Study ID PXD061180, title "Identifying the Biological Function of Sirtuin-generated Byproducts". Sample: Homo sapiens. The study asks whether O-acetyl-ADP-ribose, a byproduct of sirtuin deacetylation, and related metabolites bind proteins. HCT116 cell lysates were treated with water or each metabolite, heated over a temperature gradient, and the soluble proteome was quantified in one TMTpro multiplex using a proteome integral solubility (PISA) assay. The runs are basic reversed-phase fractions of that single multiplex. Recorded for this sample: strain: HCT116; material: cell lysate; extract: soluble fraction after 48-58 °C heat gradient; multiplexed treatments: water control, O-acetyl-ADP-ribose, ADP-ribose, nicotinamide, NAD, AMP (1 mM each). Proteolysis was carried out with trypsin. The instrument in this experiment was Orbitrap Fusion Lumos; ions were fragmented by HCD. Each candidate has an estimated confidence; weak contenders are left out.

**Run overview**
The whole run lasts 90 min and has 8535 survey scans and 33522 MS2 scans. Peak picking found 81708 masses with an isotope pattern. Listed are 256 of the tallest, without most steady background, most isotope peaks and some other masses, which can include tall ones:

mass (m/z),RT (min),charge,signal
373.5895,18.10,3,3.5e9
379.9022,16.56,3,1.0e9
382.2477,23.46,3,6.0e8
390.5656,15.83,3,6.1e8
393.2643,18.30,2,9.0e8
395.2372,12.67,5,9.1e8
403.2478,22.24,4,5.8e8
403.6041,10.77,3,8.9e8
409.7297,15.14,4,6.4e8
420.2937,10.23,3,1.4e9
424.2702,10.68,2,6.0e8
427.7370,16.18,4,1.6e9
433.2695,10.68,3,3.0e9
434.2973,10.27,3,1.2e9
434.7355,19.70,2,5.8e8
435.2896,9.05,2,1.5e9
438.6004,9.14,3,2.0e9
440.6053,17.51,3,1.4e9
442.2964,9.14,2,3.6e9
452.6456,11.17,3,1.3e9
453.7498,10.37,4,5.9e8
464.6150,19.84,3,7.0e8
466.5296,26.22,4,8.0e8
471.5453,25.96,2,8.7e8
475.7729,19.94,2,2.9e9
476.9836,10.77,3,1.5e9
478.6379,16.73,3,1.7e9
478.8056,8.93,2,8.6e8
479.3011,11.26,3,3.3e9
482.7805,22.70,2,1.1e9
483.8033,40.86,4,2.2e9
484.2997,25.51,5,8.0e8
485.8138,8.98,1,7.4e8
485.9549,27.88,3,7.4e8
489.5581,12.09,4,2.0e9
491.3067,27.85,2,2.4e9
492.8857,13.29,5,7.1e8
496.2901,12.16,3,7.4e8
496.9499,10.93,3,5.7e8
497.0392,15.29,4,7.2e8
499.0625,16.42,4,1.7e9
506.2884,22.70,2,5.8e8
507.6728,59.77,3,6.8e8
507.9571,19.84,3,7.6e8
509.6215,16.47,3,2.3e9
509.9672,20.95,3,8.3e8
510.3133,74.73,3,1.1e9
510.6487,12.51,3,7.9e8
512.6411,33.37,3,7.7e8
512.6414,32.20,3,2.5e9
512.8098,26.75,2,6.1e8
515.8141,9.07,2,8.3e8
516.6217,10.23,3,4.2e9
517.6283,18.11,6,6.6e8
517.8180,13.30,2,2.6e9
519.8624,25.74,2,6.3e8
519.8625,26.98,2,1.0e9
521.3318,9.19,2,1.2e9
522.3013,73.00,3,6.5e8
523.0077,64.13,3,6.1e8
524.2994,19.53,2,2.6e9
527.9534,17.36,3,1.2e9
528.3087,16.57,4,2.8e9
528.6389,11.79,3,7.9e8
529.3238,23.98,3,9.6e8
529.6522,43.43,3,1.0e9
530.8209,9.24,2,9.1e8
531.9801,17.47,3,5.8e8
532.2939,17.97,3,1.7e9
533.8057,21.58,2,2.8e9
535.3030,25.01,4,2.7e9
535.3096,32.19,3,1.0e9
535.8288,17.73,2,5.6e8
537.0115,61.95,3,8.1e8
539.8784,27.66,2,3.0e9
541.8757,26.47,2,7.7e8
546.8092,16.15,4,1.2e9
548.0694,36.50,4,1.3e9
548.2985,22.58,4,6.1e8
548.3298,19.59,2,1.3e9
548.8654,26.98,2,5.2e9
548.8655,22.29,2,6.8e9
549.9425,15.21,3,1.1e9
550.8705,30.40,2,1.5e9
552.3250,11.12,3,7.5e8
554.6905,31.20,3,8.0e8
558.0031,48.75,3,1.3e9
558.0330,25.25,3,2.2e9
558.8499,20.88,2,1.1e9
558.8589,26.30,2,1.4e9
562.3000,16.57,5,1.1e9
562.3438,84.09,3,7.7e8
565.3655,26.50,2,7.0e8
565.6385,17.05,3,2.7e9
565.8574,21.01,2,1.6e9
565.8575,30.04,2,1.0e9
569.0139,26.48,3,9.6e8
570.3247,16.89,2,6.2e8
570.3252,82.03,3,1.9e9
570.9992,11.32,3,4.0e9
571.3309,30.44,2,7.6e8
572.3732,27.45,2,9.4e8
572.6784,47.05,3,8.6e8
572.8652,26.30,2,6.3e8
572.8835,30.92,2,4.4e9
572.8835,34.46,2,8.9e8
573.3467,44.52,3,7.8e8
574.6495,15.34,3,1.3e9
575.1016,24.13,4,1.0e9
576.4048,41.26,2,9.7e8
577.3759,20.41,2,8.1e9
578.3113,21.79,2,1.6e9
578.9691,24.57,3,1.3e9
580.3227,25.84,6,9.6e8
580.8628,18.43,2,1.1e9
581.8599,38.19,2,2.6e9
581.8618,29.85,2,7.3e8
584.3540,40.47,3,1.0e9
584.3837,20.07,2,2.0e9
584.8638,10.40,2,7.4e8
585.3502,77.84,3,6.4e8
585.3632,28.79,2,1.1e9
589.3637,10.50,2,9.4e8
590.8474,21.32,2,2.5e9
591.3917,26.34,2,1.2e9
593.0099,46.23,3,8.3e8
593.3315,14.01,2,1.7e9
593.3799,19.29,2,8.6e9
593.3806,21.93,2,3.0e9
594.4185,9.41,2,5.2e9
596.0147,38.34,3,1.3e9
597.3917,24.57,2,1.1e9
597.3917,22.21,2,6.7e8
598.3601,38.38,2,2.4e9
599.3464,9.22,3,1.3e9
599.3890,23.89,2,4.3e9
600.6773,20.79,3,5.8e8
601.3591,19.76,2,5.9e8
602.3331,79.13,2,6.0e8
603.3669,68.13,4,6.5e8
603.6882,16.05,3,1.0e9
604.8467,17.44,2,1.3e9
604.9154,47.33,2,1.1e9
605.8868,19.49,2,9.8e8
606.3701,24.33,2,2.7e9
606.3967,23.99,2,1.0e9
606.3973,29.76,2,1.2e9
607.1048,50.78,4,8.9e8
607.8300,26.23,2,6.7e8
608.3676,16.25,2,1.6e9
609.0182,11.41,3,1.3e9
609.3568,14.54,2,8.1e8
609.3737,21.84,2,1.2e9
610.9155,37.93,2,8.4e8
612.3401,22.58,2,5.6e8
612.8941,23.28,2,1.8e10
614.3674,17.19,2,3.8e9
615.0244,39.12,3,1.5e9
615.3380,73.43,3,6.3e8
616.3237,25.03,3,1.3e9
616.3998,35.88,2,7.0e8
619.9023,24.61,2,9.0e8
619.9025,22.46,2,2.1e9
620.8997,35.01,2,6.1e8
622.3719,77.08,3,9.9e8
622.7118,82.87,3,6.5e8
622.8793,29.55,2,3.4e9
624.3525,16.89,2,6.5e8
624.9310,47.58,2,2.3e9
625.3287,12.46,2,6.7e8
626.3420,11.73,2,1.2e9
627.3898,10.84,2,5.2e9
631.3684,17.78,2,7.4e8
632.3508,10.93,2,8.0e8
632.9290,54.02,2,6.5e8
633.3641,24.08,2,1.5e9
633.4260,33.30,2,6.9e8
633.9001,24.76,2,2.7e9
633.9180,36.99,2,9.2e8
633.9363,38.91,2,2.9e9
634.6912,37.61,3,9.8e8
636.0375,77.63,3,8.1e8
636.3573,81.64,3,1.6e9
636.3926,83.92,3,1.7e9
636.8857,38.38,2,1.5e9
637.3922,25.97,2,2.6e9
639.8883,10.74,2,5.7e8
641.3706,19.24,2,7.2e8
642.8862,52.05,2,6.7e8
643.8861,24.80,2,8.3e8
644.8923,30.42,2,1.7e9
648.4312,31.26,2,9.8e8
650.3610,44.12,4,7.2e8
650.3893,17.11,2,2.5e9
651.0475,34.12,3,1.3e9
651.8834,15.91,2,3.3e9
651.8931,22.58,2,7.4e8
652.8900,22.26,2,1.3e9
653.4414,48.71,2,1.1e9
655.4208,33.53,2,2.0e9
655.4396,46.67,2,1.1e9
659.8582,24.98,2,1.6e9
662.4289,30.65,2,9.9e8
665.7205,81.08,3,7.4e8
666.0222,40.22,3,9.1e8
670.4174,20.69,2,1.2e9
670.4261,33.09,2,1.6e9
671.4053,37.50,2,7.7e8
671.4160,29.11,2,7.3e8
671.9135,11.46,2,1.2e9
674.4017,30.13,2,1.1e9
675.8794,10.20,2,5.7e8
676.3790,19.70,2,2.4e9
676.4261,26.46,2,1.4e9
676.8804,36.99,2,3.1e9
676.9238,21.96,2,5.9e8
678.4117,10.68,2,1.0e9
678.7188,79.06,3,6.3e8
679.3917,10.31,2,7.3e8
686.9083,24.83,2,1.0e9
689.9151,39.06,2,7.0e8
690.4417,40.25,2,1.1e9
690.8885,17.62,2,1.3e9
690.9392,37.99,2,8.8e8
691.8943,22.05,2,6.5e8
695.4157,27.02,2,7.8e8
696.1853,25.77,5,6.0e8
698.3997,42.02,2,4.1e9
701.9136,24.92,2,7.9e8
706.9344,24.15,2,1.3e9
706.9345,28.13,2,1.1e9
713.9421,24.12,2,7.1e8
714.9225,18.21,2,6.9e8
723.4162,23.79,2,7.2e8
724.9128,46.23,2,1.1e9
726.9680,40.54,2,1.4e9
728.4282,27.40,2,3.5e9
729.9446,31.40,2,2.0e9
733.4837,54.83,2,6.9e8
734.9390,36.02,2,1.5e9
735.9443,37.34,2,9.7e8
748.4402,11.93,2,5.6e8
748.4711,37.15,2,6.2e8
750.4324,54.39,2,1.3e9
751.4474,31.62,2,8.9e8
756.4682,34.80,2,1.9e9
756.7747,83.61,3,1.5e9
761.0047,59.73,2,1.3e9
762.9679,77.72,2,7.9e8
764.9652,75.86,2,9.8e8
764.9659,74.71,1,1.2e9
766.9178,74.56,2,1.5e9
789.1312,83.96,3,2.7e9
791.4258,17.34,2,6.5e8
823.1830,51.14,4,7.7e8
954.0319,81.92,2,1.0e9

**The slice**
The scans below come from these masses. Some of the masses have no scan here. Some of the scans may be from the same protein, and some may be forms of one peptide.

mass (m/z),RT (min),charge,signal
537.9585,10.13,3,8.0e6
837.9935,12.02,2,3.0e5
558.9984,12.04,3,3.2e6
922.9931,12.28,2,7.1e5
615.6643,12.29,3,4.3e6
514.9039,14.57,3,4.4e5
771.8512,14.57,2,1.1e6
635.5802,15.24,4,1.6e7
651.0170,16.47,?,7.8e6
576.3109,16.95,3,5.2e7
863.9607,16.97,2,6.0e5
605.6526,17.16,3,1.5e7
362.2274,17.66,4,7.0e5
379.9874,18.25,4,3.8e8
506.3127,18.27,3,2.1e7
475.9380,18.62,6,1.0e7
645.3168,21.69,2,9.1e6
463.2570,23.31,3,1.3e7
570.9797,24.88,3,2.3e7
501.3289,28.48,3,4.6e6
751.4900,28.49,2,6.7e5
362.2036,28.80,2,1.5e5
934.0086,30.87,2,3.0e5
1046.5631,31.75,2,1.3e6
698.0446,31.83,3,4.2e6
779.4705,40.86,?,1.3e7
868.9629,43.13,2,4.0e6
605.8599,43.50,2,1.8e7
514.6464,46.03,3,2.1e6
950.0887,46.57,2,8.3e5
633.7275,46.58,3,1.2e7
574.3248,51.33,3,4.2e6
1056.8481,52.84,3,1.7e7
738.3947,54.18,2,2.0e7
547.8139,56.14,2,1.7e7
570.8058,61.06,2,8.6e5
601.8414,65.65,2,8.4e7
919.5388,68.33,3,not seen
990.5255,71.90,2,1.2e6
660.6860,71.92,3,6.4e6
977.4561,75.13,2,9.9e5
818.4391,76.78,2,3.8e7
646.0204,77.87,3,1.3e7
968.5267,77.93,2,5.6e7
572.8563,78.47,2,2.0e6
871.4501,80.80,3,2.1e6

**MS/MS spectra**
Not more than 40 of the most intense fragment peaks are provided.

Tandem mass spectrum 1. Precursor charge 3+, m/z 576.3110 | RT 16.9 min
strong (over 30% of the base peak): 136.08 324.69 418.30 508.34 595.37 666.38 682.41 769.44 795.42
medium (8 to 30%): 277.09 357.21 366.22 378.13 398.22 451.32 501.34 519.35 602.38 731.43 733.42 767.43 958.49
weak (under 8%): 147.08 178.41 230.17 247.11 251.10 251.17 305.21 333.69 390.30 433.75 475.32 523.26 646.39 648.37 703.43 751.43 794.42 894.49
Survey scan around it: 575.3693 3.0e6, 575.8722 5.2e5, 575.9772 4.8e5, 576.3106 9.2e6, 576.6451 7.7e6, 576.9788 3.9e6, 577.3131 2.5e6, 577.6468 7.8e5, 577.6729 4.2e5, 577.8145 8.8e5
Labelled peaks: 795.42 b4, 136.08 immonium Y, 508.34 y2, 595.37 y3, 769.44 y5, 682.41 y4, 666.38 b3, 418.30 b1, 519.35 b2, 731.43 b4-CH4SO, 501.34 b2-H2O, 451.32 y1, 767.43 a4, 277.09 M[+15.9949]E internal, 958.49 b5, 378.13 TM[+15.9949]E internal, 602.38 b3-CH4SO, 305.21 intact tag, 390.30 a1, 251.10 YS internal, 751.43 y5-H2O, 648.37 b3-H2O, 894.49 b5-CH4SO
Potential peptides: {"[+304.2071]-ITM[+15.9949]EYSSSGK[+304.2071]": "secure"}
Protein: G-rich sequence factor 1 (GRSF1, Q12849)

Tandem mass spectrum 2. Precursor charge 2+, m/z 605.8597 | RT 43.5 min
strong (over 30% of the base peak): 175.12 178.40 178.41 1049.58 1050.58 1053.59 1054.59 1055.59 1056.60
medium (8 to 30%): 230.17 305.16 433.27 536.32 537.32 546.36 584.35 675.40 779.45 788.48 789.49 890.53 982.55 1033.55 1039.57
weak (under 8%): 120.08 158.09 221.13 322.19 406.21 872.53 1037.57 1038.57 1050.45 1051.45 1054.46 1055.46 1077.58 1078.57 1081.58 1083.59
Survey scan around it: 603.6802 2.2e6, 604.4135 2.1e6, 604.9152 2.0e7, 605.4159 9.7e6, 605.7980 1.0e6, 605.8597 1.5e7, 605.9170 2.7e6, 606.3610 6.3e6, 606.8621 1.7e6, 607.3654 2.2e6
Labelled peaks: 175.12 y1, 675.40 b3, 433.27 b1, 536.32 y4, 546.36 b2, 788.48 b4, 305.16 y2-NH3, 120.08 immonium F, 406.21 y3-NH3, 322.19 y2, 158.09 y1-NH3
Potential peptides: {"[+304.2071]-QLEITFR": "secure"}
Protein: ATP-binding cassette sub-family E member 1 (ABCE1, P61221)

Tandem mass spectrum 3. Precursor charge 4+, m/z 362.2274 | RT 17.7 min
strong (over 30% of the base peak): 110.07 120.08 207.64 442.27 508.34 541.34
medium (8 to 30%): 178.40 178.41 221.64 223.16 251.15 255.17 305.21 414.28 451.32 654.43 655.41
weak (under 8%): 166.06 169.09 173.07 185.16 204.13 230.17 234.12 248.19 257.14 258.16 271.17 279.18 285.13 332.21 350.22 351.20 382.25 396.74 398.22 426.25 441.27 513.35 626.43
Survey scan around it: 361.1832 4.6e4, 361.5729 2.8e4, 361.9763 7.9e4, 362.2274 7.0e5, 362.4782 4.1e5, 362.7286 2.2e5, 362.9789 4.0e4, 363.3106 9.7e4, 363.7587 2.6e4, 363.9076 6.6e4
Labelled peaks: 110.07 immonium H, 120.08 immonium F, 442.27 b1, 508.34 y2, 541.34 b2, 305.21 intact tag, 654.43 b3, 414.28 a1, 451.32 y1, 221.64 b1++, 655.41 y3, 251.15 LH internal, 223.16 LH-CO internal, 350.22 VLH internal, 513.35 a2, 285.13 HF internal, 257.14 HF-CO internal, 271.17 b2++, 626.43 a3, 396.74 y4++, 398.22 LHF internal
Potential peptides: {"[+304.2071]-HVLHFGK[+304.2071]": "secure"}
Protein: Mini-chromosome maintenance complex-binding protein (MCMBP, Q9BTE3)

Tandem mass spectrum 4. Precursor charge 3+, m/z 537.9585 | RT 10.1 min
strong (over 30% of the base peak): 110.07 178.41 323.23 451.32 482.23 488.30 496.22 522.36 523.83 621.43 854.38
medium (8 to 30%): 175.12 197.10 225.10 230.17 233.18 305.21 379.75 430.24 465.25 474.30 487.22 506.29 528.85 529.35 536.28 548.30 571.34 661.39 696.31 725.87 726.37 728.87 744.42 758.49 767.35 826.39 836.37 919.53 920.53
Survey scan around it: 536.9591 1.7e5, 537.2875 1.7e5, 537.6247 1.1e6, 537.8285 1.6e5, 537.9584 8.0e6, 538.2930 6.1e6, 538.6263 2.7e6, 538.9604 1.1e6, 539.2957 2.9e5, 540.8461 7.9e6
Labelled peaks: 522.36 y2, 110.07 immonium H, 854.38 b5, 621.43 y3, 451.32 y1, 496.22 b6++, 836.37 b5-H2O, 767.35 b4, 487.22 b6-H2O++, 696.31 b3, 305.21 intact tag, 536.28 b2, 826.39 a5, 758.49 y4, 379.75 y4++, 197.10 SH-CO internal, 465.25 b1, 225.10 SH internal
Potential peptides: {"[+304.2071]-C[+57.0215]AC[+57.0215]ASHVAK[+304.2071]": "secure"}
Protein: Drebrin (DBN1, Q16643)

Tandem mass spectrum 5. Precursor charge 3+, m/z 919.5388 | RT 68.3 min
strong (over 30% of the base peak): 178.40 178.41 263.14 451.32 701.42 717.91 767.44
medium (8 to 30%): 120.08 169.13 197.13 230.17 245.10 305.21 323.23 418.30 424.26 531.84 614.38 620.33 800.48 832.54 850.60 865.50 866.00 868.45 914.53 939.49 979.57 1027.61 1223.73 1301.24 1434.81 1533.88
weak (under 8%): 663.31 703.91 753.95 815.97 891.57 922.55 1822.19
Labelled peaks: 717.91 b8++, 701.42 y3, 767.44 b9++, 451.32 y1, 1223.73 y8, 614.38 y2, 914.53 y5, 1533.88 b9, 866.00 b11++ isotope, 1027.61 y6, 169.13 VP-CO internal, 305.21 intact tag, 865.50 b11++, 531.84 b4++, 1434.81 b8, 850.60 b2, 197.13 VP internal, 418.30 b1, 800.48 y4, 424.26 PVLN internal, 815.97 b10++
Potential peptides: {"[+304.2071]-LK[+304.2071]PDEGGEVPVLNVSYK[+304.2071]": "secure"}
Protein: ATP-binding cassette sub-family E member 1 (ABCE1, P61221)

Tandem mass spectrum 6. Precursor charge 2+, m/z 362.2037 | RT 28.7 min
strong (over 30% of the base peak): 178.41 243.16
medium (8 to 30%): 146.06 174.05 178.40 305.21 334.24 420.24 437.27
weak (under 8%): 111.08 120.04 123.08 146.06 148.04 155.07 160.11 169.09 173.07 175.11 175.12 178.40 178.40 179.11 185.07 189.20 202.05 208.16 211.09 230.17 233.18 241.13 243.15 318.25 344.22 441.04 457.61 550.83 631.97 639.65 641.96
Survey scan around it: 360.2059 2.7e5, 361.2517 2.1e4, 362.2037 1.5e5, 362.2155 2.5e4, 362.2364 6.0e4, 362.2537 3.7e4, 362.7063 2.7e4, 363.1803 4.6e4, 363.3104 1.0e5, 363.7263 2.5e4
Labelled peaks: none made
Potential peptides: unidentified

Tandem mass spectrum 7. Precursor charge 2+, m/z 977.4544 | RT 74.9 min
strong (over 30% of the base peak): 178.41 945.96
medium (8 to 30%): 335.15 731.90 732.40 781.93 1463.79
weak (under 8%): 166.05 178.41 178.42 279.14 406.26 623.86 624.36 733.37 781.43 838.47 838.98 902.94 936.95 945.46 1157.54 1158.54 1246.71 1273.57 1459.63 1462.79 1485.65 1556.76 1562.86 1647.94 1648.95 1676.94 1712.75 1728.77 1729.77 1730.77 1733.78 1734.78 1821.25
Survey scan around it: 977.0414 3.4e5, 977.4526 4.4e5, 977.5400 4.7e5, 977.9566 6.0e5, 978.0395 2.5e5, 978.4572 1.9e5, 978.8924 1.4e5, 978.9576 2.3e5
Labelled peaks: 335.15 y2, 1158.54 y9 isotope, 945.46 prec-CH4SO++, 406.26 b1, 1157.54 y9, 733.37 b4-CH4SO
Potential peptides: {"[+304.2071]-TM[+15.9949]EDVLNFFSDC[+57.0215]R": "uncertain"}
Protein: G-rich sequence factor 1 (GRSF1, Q12849), if the peptide is right

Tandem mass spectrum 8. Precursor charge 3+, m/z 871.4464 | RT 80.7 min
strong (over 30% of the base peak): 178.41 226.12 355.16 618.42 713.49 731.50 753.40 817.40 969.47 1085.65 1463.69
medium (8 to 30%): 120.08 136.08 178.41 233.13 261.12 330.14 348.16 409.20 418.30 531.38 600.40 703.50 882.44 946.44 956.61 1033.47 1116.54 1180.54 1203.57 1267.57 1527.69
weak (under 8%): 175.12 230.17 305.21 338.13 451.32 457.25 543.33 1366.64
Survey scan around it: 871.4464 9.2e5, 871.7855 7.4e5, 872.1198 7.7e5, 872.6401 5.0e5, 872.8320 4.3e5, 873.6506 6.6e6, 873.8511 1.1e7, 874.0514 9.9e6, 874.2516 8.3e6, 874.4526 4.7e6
Labelled peaks: 731.50 b4, 753.40 y7-CH4SO, 618.42 b3, 817.40 y7, 1085.65 b7, 355.16 PQE internal, 1463.69 y13-CH4SO, 713.49 b4-H2O, 226.12 PQ internal, 969.47 y9-CH4SO, 1033.47 y9, 1203.57 y11-CH4SO, 418.30 b1, 233.13 PY-CO internal, 531.38 b2, 600.40 b3-H2O, 1116.54 y10-CH4SO, 956.61 b6, 1527.69 y13, 703.50 a4, 330.14 PYS-H2O internal, 1267.57 y11, 348.16 PYS internal, 409.20 y7++, 946.44 y8, 261.12 PY internal, 1180.54 y10, 882.44 y8-CH4SO, 120.08 immonium F, 136.08 immonium Y, 175.12 y1, 1366.64 y12-CH4SO, 305.21 intact tag, 457.25 y4-CH4SO
Potential peptides: {"[+304.2071]-LLSLPQEPYSFSEPAQQAM[+15.9949]R": "secure"}
Protein: Lysosomal alpha-glucosidase (GAA, P10253)

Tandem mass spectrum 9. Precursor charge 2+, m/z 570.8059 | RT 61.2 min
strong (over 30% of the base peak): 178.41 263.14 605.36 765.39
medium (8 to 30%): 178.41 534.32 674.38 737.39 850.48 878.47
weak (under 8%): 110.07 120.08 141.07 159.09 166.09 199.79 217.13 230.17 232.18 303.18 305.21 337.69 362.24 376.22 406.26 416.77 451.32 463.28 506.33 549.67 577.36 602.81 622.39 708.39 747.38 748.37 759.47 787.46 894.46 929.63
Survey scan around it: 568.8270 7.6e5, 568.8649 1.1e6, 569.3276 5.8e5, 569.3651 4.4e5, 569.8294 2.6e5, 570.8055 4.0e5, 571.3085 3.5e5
Labelled peaks: 263.14 y2, 765.39 b5, 605.36 b4, 534.32 b3, 737.39 a5, 878.47 b6, 850.48 a6, 463.28 b2, 406.26 b1, 305.21 intact tag, 376.22 y3, 506.33 a3, 577.36 a4, 166.09 y1, 120.08 immonium F, 747.38 b5-H2O
Potential peptides: {"[+304.2071]-TGAAC[+57.0215]LPF": "secure"}
Protein: G-rich sequence factor 1 (GRSF1, Q12849)

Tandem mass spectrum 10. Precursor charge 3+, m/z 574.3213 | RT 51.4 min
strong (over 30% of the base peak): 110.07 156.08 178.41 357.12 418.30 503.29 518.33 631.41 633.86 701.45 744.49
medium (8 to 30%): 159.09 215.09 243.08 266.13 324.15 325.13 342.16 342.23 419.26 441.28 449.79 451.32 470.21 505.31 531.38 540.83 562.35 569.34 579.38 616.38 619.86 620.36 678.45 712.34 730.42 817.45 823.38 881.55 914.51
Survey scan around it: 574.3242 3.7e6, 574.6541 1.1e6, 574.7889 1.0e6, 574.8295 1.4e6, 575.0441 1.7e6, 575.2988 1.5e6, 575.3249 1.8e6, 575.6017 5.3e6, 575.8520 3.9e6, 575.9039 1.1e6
Labelled peaks: 156.08 y1, 110.07 immonium H, 631.41 b3, 744.49 b4, 518.33 b2, 633.86 b9++, 159.09 immonium W, 505.31 b6++, 342.16 y2, 419.26 b1, 441.28 b5++, 569.34 b8++, 540.83 b7++, 881.55 b5, 712.34 y6, 266.13 HQ internal, 823.38 y7-NH3, 324.15 y2-H2O
Potential peptides: {"[+304.2071]-NVLLHQAGEIWH": "secure"}
Protein: EARP and GARP complex-interacting protein 1 (EIPR1, Q53HC9)

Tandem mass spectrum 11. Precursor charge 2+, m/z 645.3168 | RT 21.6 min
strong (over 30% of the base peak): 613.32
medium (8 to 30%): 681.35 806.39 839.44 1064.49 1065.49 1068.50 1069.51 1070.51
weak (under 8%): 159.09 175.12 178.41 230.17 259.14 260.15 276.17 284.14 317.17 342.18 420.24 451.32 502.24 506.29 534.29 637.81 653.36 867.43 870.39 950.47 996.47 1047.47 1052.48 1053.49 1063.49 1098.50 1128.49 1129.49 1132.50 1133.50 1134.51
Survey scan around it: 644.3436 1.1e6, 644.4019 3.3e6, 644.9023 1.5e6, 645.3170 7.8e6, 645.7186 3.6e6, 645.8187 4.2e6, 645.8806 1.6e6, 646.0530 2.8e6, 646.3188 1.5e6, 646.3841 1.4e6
Labelled peaks: 613.32 prec-CH4SO++, 806.39 y6-CH4SO, 839.44 a4, 681.35 b3, 175.12 y1, 259.14 y2-NH3, 420.24 b1, 867.43 b4, 653.36 a3, 159.09 immonium W, 870.39 y6, 534.29 b2, 276.17 y2, 950.47 b5-CH4SO, 996.47 b5-H2O, 506.29 a2
Potential peptides: {"[+304.2071]-DNFWM[+15.9949]TR": "secure"}
Protein: Actin-related protein 2 (ACTR2, P61160)

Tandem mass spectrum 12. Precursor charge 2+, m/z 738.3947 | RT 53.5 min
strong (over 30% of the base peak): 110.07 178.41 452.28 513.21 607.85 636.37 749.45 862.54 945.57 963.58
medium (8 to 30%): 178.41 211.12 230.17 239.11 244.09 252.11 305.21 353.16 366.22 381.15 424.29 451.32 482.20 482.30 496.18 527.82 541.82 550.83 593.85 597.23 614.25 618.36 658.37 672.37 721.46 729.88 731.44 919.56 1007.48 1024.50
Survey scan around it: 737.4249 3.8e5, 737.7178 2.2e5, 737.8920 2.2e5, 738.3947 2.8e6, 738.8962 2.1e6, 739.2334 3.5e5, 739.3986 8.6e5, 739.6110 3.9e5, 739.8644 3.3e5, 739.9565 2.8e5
Labelled peaks: 963.58 b6, 452.28 b1, 110.07 immonium H, 749.45 b4, 862.54 b5, 607.85 b8++, 945.57 b6-H2O, 513.21 y4, 636.37 b3, 672.37 b9++, 729.88 prec-NH3++, 252.11 HN internal, 496.18 y4-NH3, 1024.50 y9, 239.11 TH internal, 550.83 b7++, 244.09 y2-H2O, 721.46 a4, 614.25 y5, 424.29 a1, 305.21 intact tag, 353.16 THN internal, 541.82 b7-H2O++, 597.23 y5-NH3, 1007.48 y9-NH3, 618.36 b3-H2O, 482.20 THNE internal, 381.15 HNE internal, 211.12 TH-CO internal, 731.44 b4-H2O
Potential peptides: {"[+304.2071]-FPSLLTHNEN": "secure"}
Protein: Large ribosomal subunit protein uL1 (RPL10A, P62906)

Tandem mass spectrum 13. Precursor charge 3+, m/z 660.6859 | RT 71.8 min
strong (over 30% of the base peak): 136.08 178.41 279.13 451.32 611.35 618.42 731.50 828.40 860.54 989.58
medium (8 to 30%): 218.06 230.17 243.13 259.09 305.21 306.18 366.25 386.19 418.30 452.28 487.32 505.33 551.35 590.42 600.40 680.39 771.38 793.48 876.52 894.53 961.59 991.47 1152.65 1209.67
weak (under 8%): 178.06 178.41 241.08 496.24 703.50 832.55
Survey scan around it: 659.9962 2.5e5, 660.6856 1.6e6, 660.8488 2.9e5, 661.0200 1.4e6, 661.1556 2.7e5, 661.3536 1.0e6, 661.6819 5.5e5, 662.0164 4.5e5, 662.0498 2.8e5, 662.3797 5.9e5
Labelled peaks: 611.35 y2, 618.42 b3, 989.58 b6, 451.32 y1, 731.50 b4, 136.08 immonium Y, 860.54 b5, 828.40 y4, 771.38 y3, 505.33 b2, 418.30 b1, 386.19 y3++, 306.18 y2++, 991.47 y5, 600.40 b3-H2O, 259.09 EE internal, 305.21 intact tag, 961.59 a6, 243.13 LE internal, 1209.67 b8, 590.42 a3, 218.06 GC[+57.0215] internal, 1152.65 b7, 487.32 b2-H2O, 241.08 EE-H2O internal, 703.50 a4, 496.24 y5++, 832.55 a5
Potential peptides: {"[+304.2071]-LSLLEEYGC[+57.0215]C[+57.0215]K[+304.2071]": "secure"}
Protein: Serine/threonine-protein kinase PLK1 (PLK1, P53350)

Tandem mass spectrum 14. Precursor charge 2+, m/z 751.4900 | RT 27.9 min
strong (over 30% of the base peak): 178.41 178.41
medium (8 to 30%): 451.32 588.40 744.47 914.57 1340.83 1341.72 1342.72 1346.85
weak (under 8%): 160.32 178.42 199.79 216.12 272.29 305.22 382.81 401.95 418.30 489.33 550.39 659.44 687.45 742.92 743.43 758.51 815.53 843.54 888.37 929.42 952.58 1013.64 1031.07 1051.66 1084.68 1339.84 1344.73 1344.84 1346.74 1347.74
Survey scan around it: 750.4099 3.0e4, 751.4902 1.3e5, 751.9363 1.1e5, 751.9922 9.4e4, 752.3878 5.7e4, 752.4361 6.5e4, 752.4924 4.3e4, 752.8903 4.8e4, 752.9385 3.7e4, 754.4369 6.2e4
Labelled peaks: 744.47 y4, 451.32 y1, 588.40 b3, 914.57 y6, 489.33 b2, 418.30 b1, 659.44 b4, 815.53 b6, 758.51 b5, 687.45 y3, 550.39 y2, 843.54 y5, 1051.66 b8, 305.22 intact tag, 1084.68 y8, 952.58 b7, 1013.64 y7
Potential peptides: {"[+304.2071]-LAVAVGHVK[+304.2071]": "secure"}
Protein: Large ribosomal subunit protein uL1 (RPL10A, P62906)

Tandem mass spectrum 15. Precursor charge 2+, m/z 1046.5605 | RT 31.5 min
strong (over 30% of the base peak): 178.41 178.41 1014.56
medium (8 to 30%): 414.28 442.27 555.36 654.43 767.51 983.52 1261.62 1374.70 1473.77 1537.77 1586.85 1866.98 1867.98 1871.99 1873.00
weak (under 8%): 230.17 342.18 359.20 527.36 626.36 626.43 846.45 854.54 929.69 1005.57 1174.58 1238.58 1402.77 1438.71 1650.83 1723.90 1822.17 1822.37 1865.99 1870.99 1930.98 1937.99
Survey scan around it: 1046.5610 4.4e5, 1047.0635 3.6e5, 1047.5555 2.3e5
Labelled peaks: 1014.56 prec-CH4SO++, 555.36 b2, 442.27 b1, 654.43 b3, 1261.62 y13-CH4SO, 1473.77 y15-CH4SO, 1586.85 y16-CH4SO, 1374.70 y14-CH4SO, 414.28 a1, 767.51 b4, 1537.77 y15, 626.36 y6, 359.20 y3, 1174.58 y12-CH4SO, 1438.71 y14, 527.36 a2, 342.18 y3-NH3, 1238.58 y12, 1402.77 b11-CH4SO, 626.43 a3, 854.54 b5
Potential peptides: {"[+304.2071]-HIVLSGGSTM[+15.9949]YPGLPSR": "probable"}
Protein: Actin-related protein 2 (ACTR2, P61160)

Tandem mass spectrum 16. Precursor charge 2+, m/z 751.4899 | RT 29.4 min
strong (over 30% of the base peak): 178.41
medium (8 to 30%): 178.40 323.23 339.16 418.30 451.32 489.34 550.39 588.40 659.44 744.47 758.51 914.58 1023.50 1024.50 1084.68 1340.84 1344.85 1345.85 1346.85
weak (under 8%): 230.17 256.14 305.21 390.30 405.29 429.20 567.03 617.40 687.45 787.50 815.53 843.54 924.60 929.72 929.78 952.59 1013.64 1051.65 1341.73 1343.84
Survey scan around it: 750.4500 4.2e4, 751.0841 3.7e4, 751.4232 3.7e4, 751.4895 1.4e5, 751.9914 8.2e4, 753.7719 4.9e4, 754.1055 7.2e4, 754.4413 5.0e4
The same precursor as scan 14, but 2 min later. The peaks in common include scan 14's y1, y2, y3, y4, y5, y6, y7 and y8.
Labelled peaks: 418.30 b1, 451.32 y1, 744.47 y4, 588.40 b3, 758.51 b5, 659.44 b4, 1084.68 y8, 489.34 b2, 914.58 y6, 550.39 y2, 687.45 y3, 1013.64 y7, 952.59 b7, 843.54 y5, 305.21 intact tag, 1051.65 b8, 924.60 a7, 815.53 b6, 390.30 a1
Potential peptides: {"[+304.2071]-LAVAVGHVK[+304.2071]": "secure"}
Protein: Large ribosomal subunit protein uL1 (RPL10A, P62906)

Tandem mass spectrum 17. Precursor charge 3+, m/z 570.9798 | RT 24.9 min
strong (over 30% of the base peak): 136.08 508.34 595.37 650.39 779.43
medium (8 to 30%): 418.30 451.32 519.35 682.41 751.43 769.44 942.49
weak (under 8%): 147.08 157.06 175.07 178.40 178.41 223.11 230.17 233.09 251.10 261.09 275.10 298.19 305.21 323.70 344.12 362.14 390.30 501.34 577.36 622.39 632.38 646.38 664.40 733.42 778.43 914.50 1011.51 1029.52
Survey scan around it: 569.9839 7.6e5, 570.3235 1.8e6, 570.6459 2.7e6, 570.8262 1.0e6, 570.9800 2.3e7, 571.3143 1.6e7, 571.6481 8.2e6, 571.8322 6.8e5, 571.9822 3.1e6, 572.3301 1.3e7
Relative to scan 1, the neutral mass is about 15.99 Da lighter. The peaks in common include scan 1's b1, b2, y1, y2, y3, y4 and y5. Moved by the same mass: that scan's b3 to 650.39, b4 to 779.43, b5 to 942.49.
Labelled peaks: 779.43 b4, 136.08 immonium Y, 508.34 y2, 650.39 b3, 595.37 y3, 519.35 b2, 682.41 y4, 418.30 b1, 451.32 y1, 769.44 y5, 942.49 b5, 751.43 y5-H2O, 501.34 b2-H2O, 1011.51 b6-H2O, 147.08 SS-CO internal, 632.38 b3-H2O, 305.21 intact tag, 914.50 y6-H2O, 390.30 a1, 233.09 YS-H2O internal, 157.06 SS-H2O internal, 362.14 TME internal, 622.39 a3, 1029.52 b6, 251.10 YS internal, 261.09 ME internal, 175.07 SS internal, 298.19 y3++, 577.36 y3-H2O, 223.11 YS-CO internal, 664.40 y4-H2O
Potential peptides: {"[+304.2071]-ITMEYSSSGK[+304.2071]": "secure"}
Protein: G-rich sequence factor 1 (GRSF1, Q12849)

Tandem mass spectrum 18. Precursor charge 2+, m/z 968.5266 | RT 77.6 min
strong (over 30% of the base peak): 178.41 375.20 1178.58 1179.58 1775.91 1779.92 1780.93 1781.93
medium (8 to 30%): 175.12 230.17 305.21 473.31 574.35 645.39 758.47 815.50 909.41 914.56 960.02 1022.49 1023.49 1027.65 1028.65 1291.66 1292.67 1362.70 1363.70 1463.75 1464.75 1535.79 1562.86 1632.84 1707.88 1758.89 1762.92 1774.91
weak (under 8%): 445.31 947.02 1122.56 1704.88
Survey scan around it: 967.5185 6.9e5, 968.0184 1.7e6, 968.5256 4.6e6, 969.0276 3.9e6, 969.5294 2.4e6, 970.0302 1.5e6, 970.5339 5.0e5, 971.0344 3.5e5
Labelled peaks: 375.20 y3, 1179.58 y11 isotope, 1178.58 y11, 645.39 b4, 758.47 b5, 574.35 b3, 914.56 b7, 175.12 y1, 473.31 b2, 305.21 intact tag, 1023.49 y9 isotope, 815.50 b6, 1022.49 y9, 909.41 y8, 1291.66 y12, 1028.65 b8 isotope, 1362.70 y13, 1027.65 b8, 1463.75 y14, 445.31 a2
Potential peptides: {"[+304.2071]-PATAIGVIGNFTDAER": "secure"}
Protein: Kinesin-1 heavy chain (KIF5B, P33176)

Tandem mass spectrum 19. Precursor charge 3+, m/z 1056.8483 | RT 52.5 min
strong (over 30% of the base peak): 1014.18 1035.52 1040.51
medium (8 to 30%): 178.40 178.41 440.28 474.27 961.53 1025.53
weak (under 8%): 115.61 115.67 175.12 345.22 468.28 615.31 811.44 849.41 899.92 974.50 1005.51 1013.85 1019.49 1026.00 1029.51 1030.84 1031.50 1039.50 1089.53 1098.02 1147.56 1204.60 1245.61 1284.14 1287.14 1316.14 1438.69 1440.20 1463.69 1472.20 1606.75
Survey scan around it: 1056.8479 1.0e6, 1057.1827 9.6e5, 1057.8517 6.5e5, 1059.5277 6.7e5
Labelled peaks: 1040.51 y20++, 1035.52 prec-CH4SO+++, 474.27 y4, 1025.53 b6-CH4SO, 440.28 a1, 468.28 b1, 1606.75 y15-H2O, 345.22 y3, 1089.53 b6, 175.12 y1, 849.41 y7, 1147.56 y22++, 1031.50 y20-H2O++, 1098.02 y21++, 1005.51 y8, 615.31 b2, 811.44 b4-CH4SO, 899.92 y17++, 1463.69 y13-NH3, 974.50 b5
Potential peptides: {"[+304.2071]-YM[+15.9949]M[+15.9949]IVDPAISSSGPAGSYRPYDEGLR": "probable"}
Protein: Lysosomal alpha-glucosidase (GAA, P10253)

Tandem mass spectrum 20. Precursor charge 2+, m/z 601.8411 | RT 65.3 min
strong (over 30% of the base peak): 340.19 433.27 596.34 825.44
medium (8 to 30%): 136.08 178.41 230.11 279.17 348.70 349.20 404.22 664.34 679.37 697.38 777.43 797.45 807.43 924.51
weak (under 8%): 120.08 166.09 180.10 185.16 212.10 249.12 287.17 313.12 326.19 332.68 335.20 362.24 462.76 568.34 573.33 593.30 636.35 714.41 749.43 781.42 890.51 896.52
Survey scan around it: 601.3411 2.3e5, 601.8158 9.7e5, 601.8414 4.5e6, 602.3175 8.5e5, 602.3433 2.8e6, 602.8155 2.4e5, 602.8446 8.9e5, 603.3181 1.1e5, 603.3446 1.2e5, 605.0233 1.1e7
Labelled peaks: 825.44 b5, 596.34 b3, 433.27 b2, 697.38 b4, 924.51 b6, 679.37 b4-H2O, 807.43 b5-H2O, 279.17 y2, 136.08 immonium Y, 797.45 a5, 230.11 TQ internal, 896.52 a6, 212.10 TQ-H2O internal, 166.09 y1, 568.34 a3, 120.08 immonium F, 362.24 b1
Potential peptides: {"[+304.2071]-GAYTQVIF": "secure"}
Protein: Lysosomal alpha-glucosidase (GAA, P10253)

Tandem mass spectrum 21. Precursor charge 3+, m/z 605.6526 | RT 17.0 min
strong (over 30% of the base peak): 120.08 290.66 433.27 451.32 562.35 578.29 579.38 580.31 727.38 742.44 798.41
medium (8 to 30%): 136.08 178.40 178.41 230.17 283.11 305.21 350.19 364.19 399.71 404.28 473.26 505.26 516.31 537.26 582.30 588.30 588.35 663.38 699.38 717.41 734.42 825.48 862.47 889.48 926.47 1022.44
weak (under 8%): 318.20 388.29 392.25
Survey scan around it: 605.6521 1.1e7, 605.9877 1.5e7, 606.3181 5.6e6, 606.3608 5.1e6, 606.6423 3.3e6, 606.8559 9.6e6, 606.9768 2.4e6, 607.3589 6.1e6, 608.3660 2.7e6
Labelled peaks: 451.32 y1, 580.31 b2, 579.38 y2, 742.44 y3, 433.27 b1, 120.08 immonium F, 727.38 b3, 798.41 b4, 562.35 y2-NH3, 136.08 immonium Y, 926.47 b5, 734.42 b4-CH4SO, 305.21 intact tag, 825.48 y4-CH4SO, 862.47 b5-CH4SO, 516.31 b2-CH4SO, 663.38 b3-CH4SO, 699.38 a3, 889.48 y4
Potential peptides: {"[+304.2071]-QM[+15.9949]FAQM[+15.9949]YQK[+304.2071]": "secure"}
Protein: Annexin A7 (ANXA7, P20073)

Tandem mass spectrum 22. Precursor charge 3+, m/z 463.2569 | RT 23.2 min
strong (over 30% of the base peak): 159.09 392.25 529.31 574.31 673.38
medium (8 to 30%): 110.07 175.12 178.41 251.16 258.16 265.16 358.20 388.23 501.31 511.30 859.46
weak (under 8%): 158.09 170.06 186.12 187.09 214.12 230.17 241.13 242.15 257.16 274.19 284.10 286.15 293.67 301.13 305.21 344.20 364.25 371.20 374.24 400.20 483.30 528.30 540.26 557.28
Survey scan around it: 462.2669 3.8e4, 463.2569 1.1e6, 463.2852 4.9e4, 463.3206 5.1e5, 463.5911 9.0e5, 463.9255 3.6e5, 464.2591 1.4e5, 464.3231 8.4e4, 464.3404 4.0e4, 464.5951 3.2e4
Labelled peaks: 159.09 immonium W, 529.31 b2, 574.31 y4, 673.38 y5, 392.25 b1, 110.07 immonium H, 859.46 y6, 501.31 a2, 175.12 y1, 388.23 y3, 511.30 b2-H2O, 358.20 b3++, 258.16 WV-CO internal, 265.16 b2++, 371.20 y3-NH3, 301.13 WN internal, 400.20 VWN internal, 305.21 intact tag, 286.15 WV internal, 364.25 a1, 557.28 y4-NH3, 257.16 y2-NH3, 274.19 y2, 158.09 y1-NH3, 186.12 NV-CO internal, 214.12 NV internal
Potential peptides: {"[+304.2071]-SHWVWNVR": "secure"}
Protein: EARP and GARP complex-interacting protein 1 (EIPR1, Q53HC9)

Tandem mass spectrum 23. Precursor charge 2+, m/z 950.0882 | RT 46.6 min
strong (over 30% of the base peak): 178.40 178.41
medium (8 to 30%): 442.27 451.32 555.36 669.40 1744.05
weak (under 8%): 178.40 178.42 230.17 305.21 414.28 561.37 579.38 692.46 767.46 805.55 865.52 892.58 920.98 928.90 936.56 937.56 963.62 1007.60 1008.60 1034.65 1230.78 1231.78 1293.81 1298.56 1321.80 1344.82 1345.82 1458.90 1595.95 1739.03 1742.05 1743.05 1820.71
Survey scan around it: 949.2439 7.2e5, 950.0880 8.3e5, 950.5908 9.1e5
Labelled peaks: 442.27 b1, 555.36 b2, 669.40 b3, 451.32 y1, 414.28 a1, 1230.78 y9, 692.46 y3, 305.21 intact tag, 579.38 y2, 892.58 y5, 1034.65 y7, 963.62 y6, 865.52 b5, 936.56 b6, 1344.82 y10, 1007.60 b7, 805.55 y4, 561.37 y2-H2O
Potential peptides: {"[+304.2071]-HINPVAASLIQK[+304.2071]": "secure"}
Protein: Serine/threonine-protein kinase PLK1 (PLK1, P53350)

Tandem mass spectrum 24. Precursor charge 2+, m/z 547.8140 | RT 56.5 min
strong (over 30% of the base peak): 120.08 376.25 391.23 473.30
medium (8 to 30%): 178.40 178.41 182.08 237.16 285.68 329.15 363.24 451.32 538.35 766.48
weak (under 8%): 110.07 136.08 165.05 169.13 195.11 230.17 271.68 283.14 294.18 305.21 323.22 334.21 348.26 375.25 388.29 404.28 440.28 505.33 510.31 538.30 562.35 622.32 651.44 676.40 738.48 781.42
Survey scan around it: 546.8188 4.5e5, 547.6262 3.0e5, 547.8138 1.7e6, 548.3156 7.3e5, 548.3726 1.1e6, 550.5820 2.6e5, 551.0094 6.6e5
Labelled peaks: 376.25 b1, 120.08 immonium F, 473.30 b2, 391.23 PPPV internal, 329.15 y2, 766.48 b5, 182.08 y1, 305.21 intact tag, 136.08 immonium Y, 348.26 a1, 294.18 PPV internal, 738.48 a5, 195.11 PP internal, 622.32 y5, 538.30 PPPVF internal
Potential peptides: {"[+304.2071]-APPPVFY": "probable"}
Protein: Drebrin (DBN1, Q16643)

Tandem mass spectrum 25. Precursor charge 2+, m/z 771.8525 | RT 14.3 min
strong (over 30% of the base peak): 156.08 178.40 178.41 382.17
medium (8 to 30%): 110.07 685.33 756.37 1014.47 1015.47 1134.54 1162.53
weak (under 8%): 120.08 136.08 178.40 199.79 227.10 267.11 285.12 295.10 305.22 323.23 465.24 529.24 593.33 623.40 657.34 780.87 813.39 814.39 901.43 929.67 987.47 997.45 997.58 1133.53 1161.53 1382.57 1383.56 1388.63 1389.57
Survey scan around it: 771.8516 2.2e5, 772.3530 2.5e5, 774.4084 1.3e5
Labelled peaks: 156.08 y1, 382.17 y3, 110.07 immonium H, 1014.47 b7, 756.37 b4, 685.33 b3, 267.11 y2-H2O, 120.08 immonium F, 465.24 b1, 813.39 b5, 285.12 y2, 657.34 a3, 1133.53 a8, 227.10 PE internal, 1161.53 b8, 529.24 y4, 136.08 immonium Y, 305.22 intact tag
Potential peptides: {"[+304.2071]-C[+57.0215]GYAGSNFPEH": "secure"}
Protein: Actin-related protein 2 (ACTR2, P61160)

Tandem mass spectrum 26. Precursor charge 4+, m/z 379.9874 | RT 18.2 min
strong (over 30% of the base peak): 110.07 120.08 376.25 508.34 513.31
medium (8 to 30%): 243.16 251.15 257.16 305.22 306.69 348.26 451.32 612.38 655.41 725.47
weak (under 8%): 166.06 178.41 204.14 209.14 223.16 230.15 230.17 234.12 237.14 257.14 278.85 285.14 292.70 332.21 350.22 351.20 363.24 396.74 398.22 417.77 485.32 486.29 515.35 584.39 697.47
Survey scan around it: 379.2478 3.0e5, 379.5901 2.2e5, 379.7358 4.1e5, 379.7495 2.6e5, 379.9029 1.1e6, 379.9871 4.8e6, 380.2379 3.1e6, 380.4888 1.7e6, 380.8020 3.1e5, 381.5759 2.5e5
Against scan 3, this peptide measures about 71.04 Da heavier. Recurring here: scan 3's y1, y2, y3 and y4++. Shifted by that mass, divided by the ion's charge: that scan's b1 to 513.31 (b2 here), b1++ to 257.16 (b2++ here), b2 to 612.38 (b3 here), b2++ to 306.69 (b3++ here), b3 to 725.47 (b4 here).
Labelled peaks: 110.07 immonium H, 120.08 immonium F, 376.25 b1, 513.31 b2, 508.34 y2, 257.16 b2++, 612.38 b3, 305.22 intact tag, 725.47 b4, 655.41 y3, 348.26 a1, 306.69 b3++, 451.32 y1, 251.15 LH internal, 485.32 a2, 223.16 LH-CO internal, 350.22 HVL internal, 584.39 a3, 285.14 HF internal, 257.14 HF-CO internal, 396.74 y4++, 209.14 HV-CO internal, 237.14 HV internal, 363.24 b4++, 697.47 a4, 398.22 LHF internal
Potential peptides: {"[+304.2071]-AHVLHFGK[+304.2071]": "secure"}
Protein: Mini-chromosome maintenance complex-binding protein (MCMBP, Q9BTE3)

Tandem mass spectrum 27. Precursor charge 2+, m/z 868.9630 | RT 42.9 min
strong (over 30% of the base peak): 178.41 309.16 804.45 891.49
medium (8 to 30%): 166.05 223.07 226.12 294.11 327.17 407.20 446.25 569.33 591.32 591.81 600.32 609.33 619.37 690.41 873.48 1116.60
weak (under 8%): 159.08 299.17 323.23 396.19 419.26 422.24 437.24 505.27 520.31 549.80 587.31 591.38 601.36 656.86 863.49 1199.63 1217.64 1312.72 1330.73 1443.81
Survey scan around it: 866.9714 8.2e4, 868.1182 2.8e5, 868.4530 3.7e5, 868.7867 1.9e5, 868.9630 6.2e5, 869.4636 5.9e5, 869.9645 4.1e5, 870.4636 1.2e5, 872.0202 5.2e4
Labelled peaks: 891.49 b6, 309.16 PQT-H2O internal, 804.45 b5, 619.37 b3, 690.41 b4, 223.07 y2, 166.05 y1, 873.48 b6-H2O, 294.11 y3, 327.17 PQT internal, 226.12 PQ internal, 1116.60 b8, 407.20 y4, 520.31 b2, 1199.63 b9-H2O, 1217.64 b9, 159.08 y2-CH4SO, 1330.73 b10, 863.49 a6, 419.26 b1, 1443.81 b11, 1312.72 b10-H2O, 591.38 a3, 601.36 b3-H2O
Potential peptides: {"[+304.2071]-NTVANSPQTLLAGM[+15.9949]": "secure"}
Protein: ATP-binding cassette sub-family E member 1 (ABCE1, P61221)

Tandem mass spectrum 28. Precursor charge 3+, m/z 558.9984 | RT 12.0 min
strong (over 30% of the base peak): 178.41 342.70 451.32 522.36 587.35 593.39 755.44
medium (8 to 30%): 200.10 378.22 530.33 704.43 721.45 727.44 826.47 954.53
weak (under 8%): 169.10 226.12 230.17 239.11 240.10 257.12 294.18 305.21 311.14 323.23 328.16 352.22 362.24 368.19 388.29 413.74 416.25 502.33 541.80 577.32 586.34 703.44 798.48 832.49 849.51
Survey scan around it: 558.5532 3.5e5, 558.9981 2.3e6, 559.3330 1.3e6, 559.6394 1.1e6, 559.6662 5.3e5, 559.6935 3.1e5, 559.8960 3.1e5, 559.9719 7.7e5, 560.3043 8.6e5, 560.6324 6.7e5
Labelled peaks: 587.35 b4, 522.36 y2, 593.39 y3, 451.32 y1, 755.44 b6, 826.47 b7, 530.33 b3, 721.45 y4, 954.53 b8, 704.43 y4-NH3, 200.10 AQ internal, 727.44 a6, 362.24 b1, 832.49 y5-NH3, 328.16 AQQ internal, 798.48 a7, 305.21 intact tag, 257.12 QQ internal, 502.33 a3, 849.51 y5, 368.19 PAAQ internal, 226.12 PAG internal, 169.10 PA internal, 703.44 y4-H2O
Potential peptides: {"[+304.2071]-GPAGPAAQQAAK[+304.2071]": "secure"}
Protein: Trinucleotide repeat-containing gene 18 protein (TNRC18, O15417)

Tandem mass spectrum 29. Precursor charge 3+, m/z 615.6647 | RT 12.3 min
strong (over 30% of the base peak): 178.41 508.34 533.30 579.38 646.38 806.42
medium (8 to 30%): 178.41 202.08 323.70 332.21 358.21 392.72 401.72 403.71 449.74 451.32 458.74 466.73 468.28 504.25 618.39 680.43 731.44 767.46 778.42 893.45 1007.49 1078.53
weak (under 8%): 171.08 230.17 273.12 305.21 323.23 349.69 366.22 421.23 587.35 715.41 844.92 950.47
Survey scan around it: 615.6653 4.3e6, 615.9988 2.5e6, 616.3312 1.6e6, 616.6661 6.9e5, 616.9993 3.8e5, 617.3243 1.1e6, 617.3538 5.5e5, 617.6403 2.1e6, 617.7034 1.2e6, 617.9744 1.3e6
Labelled peaks: 508.34 y2, 646.38 b4, 533.30 b3, 579.38 y3, 806.42 b5, 767.46 y5, 680.43 y4, 1007.49 b8, 451.32 y1, 893.45 b6, 618.39 a4, 1078.53 b9, 202.08 SGG internal, 778.42 a5, 950.47 b7, 305.21 intact tag, 273.12 SGGA internal
Potential peptides: {"[+304.2071]-GGNLC[+57.0215]SGGASTAGK[+304.2071]": "secure"}
Protein: E3 ubiquitin-protein ligase UBR3 (UBR3, Q6ZT12)

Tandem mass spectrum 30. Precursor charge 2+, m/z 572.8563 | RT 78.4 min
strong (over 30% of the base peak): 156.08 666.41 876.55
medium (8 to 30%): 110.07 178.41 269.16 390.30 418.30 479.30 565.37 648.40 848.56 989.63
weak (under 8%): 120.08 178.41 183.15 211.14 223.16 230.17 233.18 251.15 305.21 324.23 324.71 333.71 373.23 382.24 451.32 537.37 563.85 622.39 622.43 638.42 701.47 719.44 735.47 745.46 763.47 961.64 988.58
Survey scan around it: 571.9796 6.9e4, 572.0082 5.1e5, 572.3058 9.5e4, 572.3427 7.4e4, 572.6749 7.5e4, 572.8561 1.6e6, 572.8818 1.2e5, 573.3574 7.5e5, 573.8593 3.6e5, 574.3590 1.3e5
Labelled peaks: 156.08 y1, 666.41 b3, 876.55 b5, 418.30 b1, 110.07 immonium H, 565.37 b2, 269.16 y2, 648.40 b3-H2O, 848.56 a5, 989.63 b6, 479.30 y4, 390.30 a1, 251.15 y2-H2O, 961.64 a6, 305.21 intact tag, 638.42 a3, 211.14 PL internal, 183.15 PL-CO internal, 763.47 b4, 745.46 b4-H2O, 324.23 PLL internal, 120.08 immonium F, 537.37 a2, 735.47 a4, 563.85 prec-H2O++
Potential peptides: {"[+304.2071]-IFTPLLH": "secure"}
Protein: Glucose-6-phosphate 1-dehydrogenase (G6PD, P11413)

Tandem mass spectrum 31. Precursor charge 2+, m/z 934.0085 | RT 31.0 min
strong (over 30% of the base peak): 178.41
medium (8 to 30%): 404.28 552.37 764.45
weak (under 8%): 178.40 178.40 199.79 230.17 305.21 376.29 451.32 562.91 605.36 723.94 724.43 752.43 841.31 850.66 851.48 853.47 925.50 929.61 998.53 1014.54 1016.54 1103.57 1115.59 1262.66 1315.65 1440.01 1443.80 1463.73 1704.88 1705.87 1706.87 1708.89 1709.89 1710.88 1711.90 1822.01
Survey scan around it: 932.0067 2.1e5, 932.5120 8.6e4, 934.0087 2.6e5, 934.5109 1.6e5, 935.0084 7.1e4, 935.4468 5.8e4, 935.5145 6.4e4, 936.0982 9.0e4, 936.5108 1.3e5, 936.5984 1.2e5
Labelled peaks: 764.45 y4, 404.28 b1, 552.37 y2, 1103.57 b7, 851.48 y5, 605.36 b3, 853.47 b5, 1014.54 y6, 1115.59 y7, 1315.65 b9, 376.29 a1, 451.32 y1, 305.21 intact tag, 1016.54 b6, 724.43 a4, 1463.73 y10, 752.43 b4, 998.53 b6-H2O, 925.50 prec-NH3++, 1262.66 y8
Potential peptides: {"[+304.2071]-VSNFTYSPDTK[+304.2071]": "secure"}
Protein: Lysosomal alpha-glucosidase (GAA, P10253)

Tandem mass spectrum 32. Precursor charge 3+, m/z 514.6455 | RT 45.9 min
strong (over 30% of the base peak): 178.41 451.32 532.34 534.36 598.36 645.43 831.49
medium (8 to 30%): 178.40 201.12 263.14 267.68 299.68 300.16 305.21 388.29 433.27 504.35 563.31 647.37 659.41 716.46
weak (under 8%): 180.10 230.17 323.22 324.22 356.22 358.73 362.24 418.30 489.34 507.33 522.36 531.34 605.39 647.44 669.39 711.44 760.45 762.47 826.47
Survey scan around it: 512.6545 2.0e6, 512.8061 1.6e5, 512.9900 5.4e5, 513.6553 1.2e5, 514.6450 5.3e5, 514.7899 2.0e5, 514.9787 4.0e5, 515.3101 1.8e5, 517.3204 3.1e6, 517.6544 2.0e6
Labelled peaks: 532.34 b3, 831.49 b6, 451.32 y1, 645.43 b4, 534.36 y2-CH4SO, 598.36 y2, 433.27 b2, 267.68 y2-CH4SO++, 716.46 b5, 299.68 y2++, 300.16 LAD internal, 305.21 intact tag, 504.35 a3, 324.22 y3-CH4SO++, 647.44 y3-CH4SO, 762.47 y4-CH4SO, 711.44 y3, 362.24 b1, 826.47 y4, 356.22 y3++
Potential peptides: {"[+304.2071]-GAVLADIM[+15.9949]K[+304.2071]": "secure"}
Protein: Actin-related protein 2 (ACTR2, P61160)

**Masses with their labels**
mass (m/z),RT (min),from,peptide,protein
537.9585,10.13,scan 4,[+304.2071]-C[+57.0215]AC[+57.0215]ASHVAK[+304.2071],DBN1
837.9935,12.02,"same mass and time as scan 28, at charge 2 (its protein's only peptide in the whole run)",[+304.2071]-GPAGPAAQQAAK[+304.2071],TNRC18 (rests on one peptide)
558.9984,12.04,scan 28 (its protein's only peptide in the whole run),[+304.2071]-GPAGPAAQQAAK[+304.2071],TNRC18 (rests on one peptide)
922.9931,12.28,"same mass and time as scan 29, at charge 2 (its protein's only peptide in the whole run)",[+304.2071]-GGNLC[+57.0215]SGGASTAGK[+304.2071],UBR3 (rests on one peptide)
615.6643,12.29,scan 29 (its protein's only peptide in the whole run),[+304.2071]-GGNLC[+57.0215]SGGASTAGK[+304.2071],UBR3 (rests on one peptide)
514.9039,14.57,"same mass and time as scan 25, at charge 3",[+304.2071]-C[+57.0215]GYAGSNFPEH,ACTR2
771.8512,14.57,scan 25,[+304.2071]-C[+57.0215]GYAGSNFPEH,ACTR2
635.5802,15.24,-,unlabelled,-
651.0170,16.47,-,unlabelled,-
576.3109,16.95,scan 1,[+304.2071]-ITM[+15.9949]EYSSSGK[+304.2071],GRSF1
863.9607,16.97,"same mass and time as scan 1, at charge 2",[+304.2071]-ITM[+15.9949]EYSSSGK[+304.2071],GRSF1
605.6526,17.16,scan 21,[+304.2071]-QM[+15.9949]FAQM[+15.9949]YQK[+304.2071],ANXA7
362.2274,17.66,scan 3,[+304.2071]-HVLHFGK[+304.2071],MCMBP
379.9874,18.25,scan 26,[+304.2071]-AHVLHFGK[+304.2071],MCMBP
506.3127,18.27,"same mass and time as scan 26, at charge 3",[+304.2071]-AHVLHFGK[+304.2071],MCMBP
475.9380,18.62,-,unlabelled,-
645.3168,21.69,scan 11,[+304.2071]-DNFWM[+15.9949]TR,ACTR2
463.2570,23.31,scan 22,[+304.2071]-SHWVWNVR,EIPR1
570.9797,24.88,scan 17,[+304.2071]-ITMEYSSSGK[+304.2071],GRSF1
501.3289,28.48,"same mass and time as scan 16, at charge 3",[+304.2071]-LAVAVGHVK[+304.2071],RPL10A
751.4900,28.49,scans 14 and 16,[+304.2071]-LAVAVGHVK[+304.2071],RPL10A
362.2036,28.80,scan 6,unlabelled,-
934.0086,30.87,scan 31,[+304.2071]-VSNFTYSPDTK[+304.2071],GAA
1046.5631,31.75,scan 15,[+304.2071]-HIVLSGGSTM[+15.9949]YPGLPSR,ACTR2
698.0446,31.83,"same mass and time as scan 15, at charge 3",[+304.2071]-HIVLSGGSTM[+15.9949]YPGLPSR,ACTR2
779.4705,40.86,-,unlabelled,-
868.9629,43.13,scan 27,[+304.2071]-NTVANSPQTLLAGM[+15.9949],ABCE1
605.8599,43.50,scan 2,[+304.2071]-QLEITFR,ABCE1
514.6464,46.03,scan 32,[+304.2071]-GAVLADIM[+15.9949]K[+304.2071],ACTR2
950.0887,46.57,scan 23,[+304.2071]-HINPVAASLIQK[+304.2071],PLK1
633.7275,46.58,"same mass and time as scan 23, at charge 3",[+304.2071]-HINPVAASLIQK[+304.2071],PLK1
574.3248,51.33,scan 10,[+304.2071]-NVLLHQAGEIWH,EIPR1
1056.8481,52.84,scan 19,[+304.2071]-YM[+15.9949]M[+15.9949]IVDPAISSSGPAGSYRPYDEGLR,GAA
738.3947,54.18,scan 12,[+304.2071]-FPSLLTHNEN,RPL10A
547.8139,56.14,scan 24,[+304.2071]-APPPVFY,DBN1
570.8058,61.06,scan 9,[+304.2071]-TGAAC[+57.0215]LPF,GRSF1
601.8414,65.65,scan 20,[+304.2071]-GAYTQVIF,GAA
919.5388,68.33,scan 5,[+304.2071]-LK[+304.2071]PDEGGEVPVLNVSYK[+304.2071],ABCE1
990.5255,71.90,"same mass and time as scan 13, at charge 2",[+304.2071]-LSLLEEYGC[+57.0215]C[+57.0215]K[+304.2071],PLK1
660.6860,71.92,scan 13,[+304.2071]-LSLLEEYGC[+57.0215]C[+57.0215]K[+304.2071],PLK1
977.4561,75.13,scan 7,[+304.2071]-TM[+15.9949]EDVLNFFSDC[+57.0215]R (only a guess),"GRSF1, if the peptide is right"
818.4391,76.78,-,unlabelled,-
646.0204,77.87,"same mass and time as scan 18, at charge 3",[+304.2071]-PATAIGVIGNFTDAER,KIF5B
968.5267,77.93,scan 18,[+304.2071]-PATAIGVIGNFTDAER,KIF5B
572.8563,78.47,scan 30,[+304.2071]-IFTPLLH,G6PD
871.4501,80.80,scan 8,[+304.2071]-LLSLPQEPYSFSEPAQQAM[+15.9949]R,GAA

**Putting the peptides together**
- Scans 1, 9 and 17: 2 peptides of G-rich sequence factor 1 (GRSF1, Q12849). These scans cover residues 25-32 and 429-438 of its 480 residues. Scan 7 may belong here too.
- Scans 2, 5 and 27: 3 peptides of ATP-binding cassette sub-family E member 1 (ABCE1, P61221). These scans cover residues 396-412, 542-555 and 561-567 of its 599 residues.
- Scans 3 and 26: 2 peptides of Mini-chromosome maintenance complex-binding protein (MCMBP, Q9BTE3). These scans cover residues 94-101 of its 642 residues.
- Scans 4 and 24: 2 peptides of Drebrin (DBN1, Q16643). These scans cover residues 96-104 and 616-622 of its 649 residues.
- Scans 8, 19, 20 and 31: 4 peptides of Lysosomal alpha-glucosidase (GAA, P10253). These scans cover residues 438-463, 677-696, 871-878 and 923-933 of its 952 residues.
- Scans 10 and 22: 2 peptides of EARP and GARP complex-interacting protein 1 (EIPR1, Q53HC9). These scans cover residues 58-69 and 272-279 of its 387 residues.
- Scans 11, 15, 25 and 32: 4 peptides of Actin-related protein 2 (ACTR2, P61160). These scans cover residues 20-30, 300-316, 358-366 and 369-375 of its 394 residues.
- Scans 12, 14 and 16: 2 peptides of Large ribosomal subunit protein uL1 (RPL10A, P62906). These scans cover residues 134-143 and 165-173 of its 217 residues.
- Scans 13 and 23: 2 peptides of Serine/threonine-protein kinase PLK1 (PLK1, P53350). These scans cover residues 273-284 and 564-574 of its 603 residues.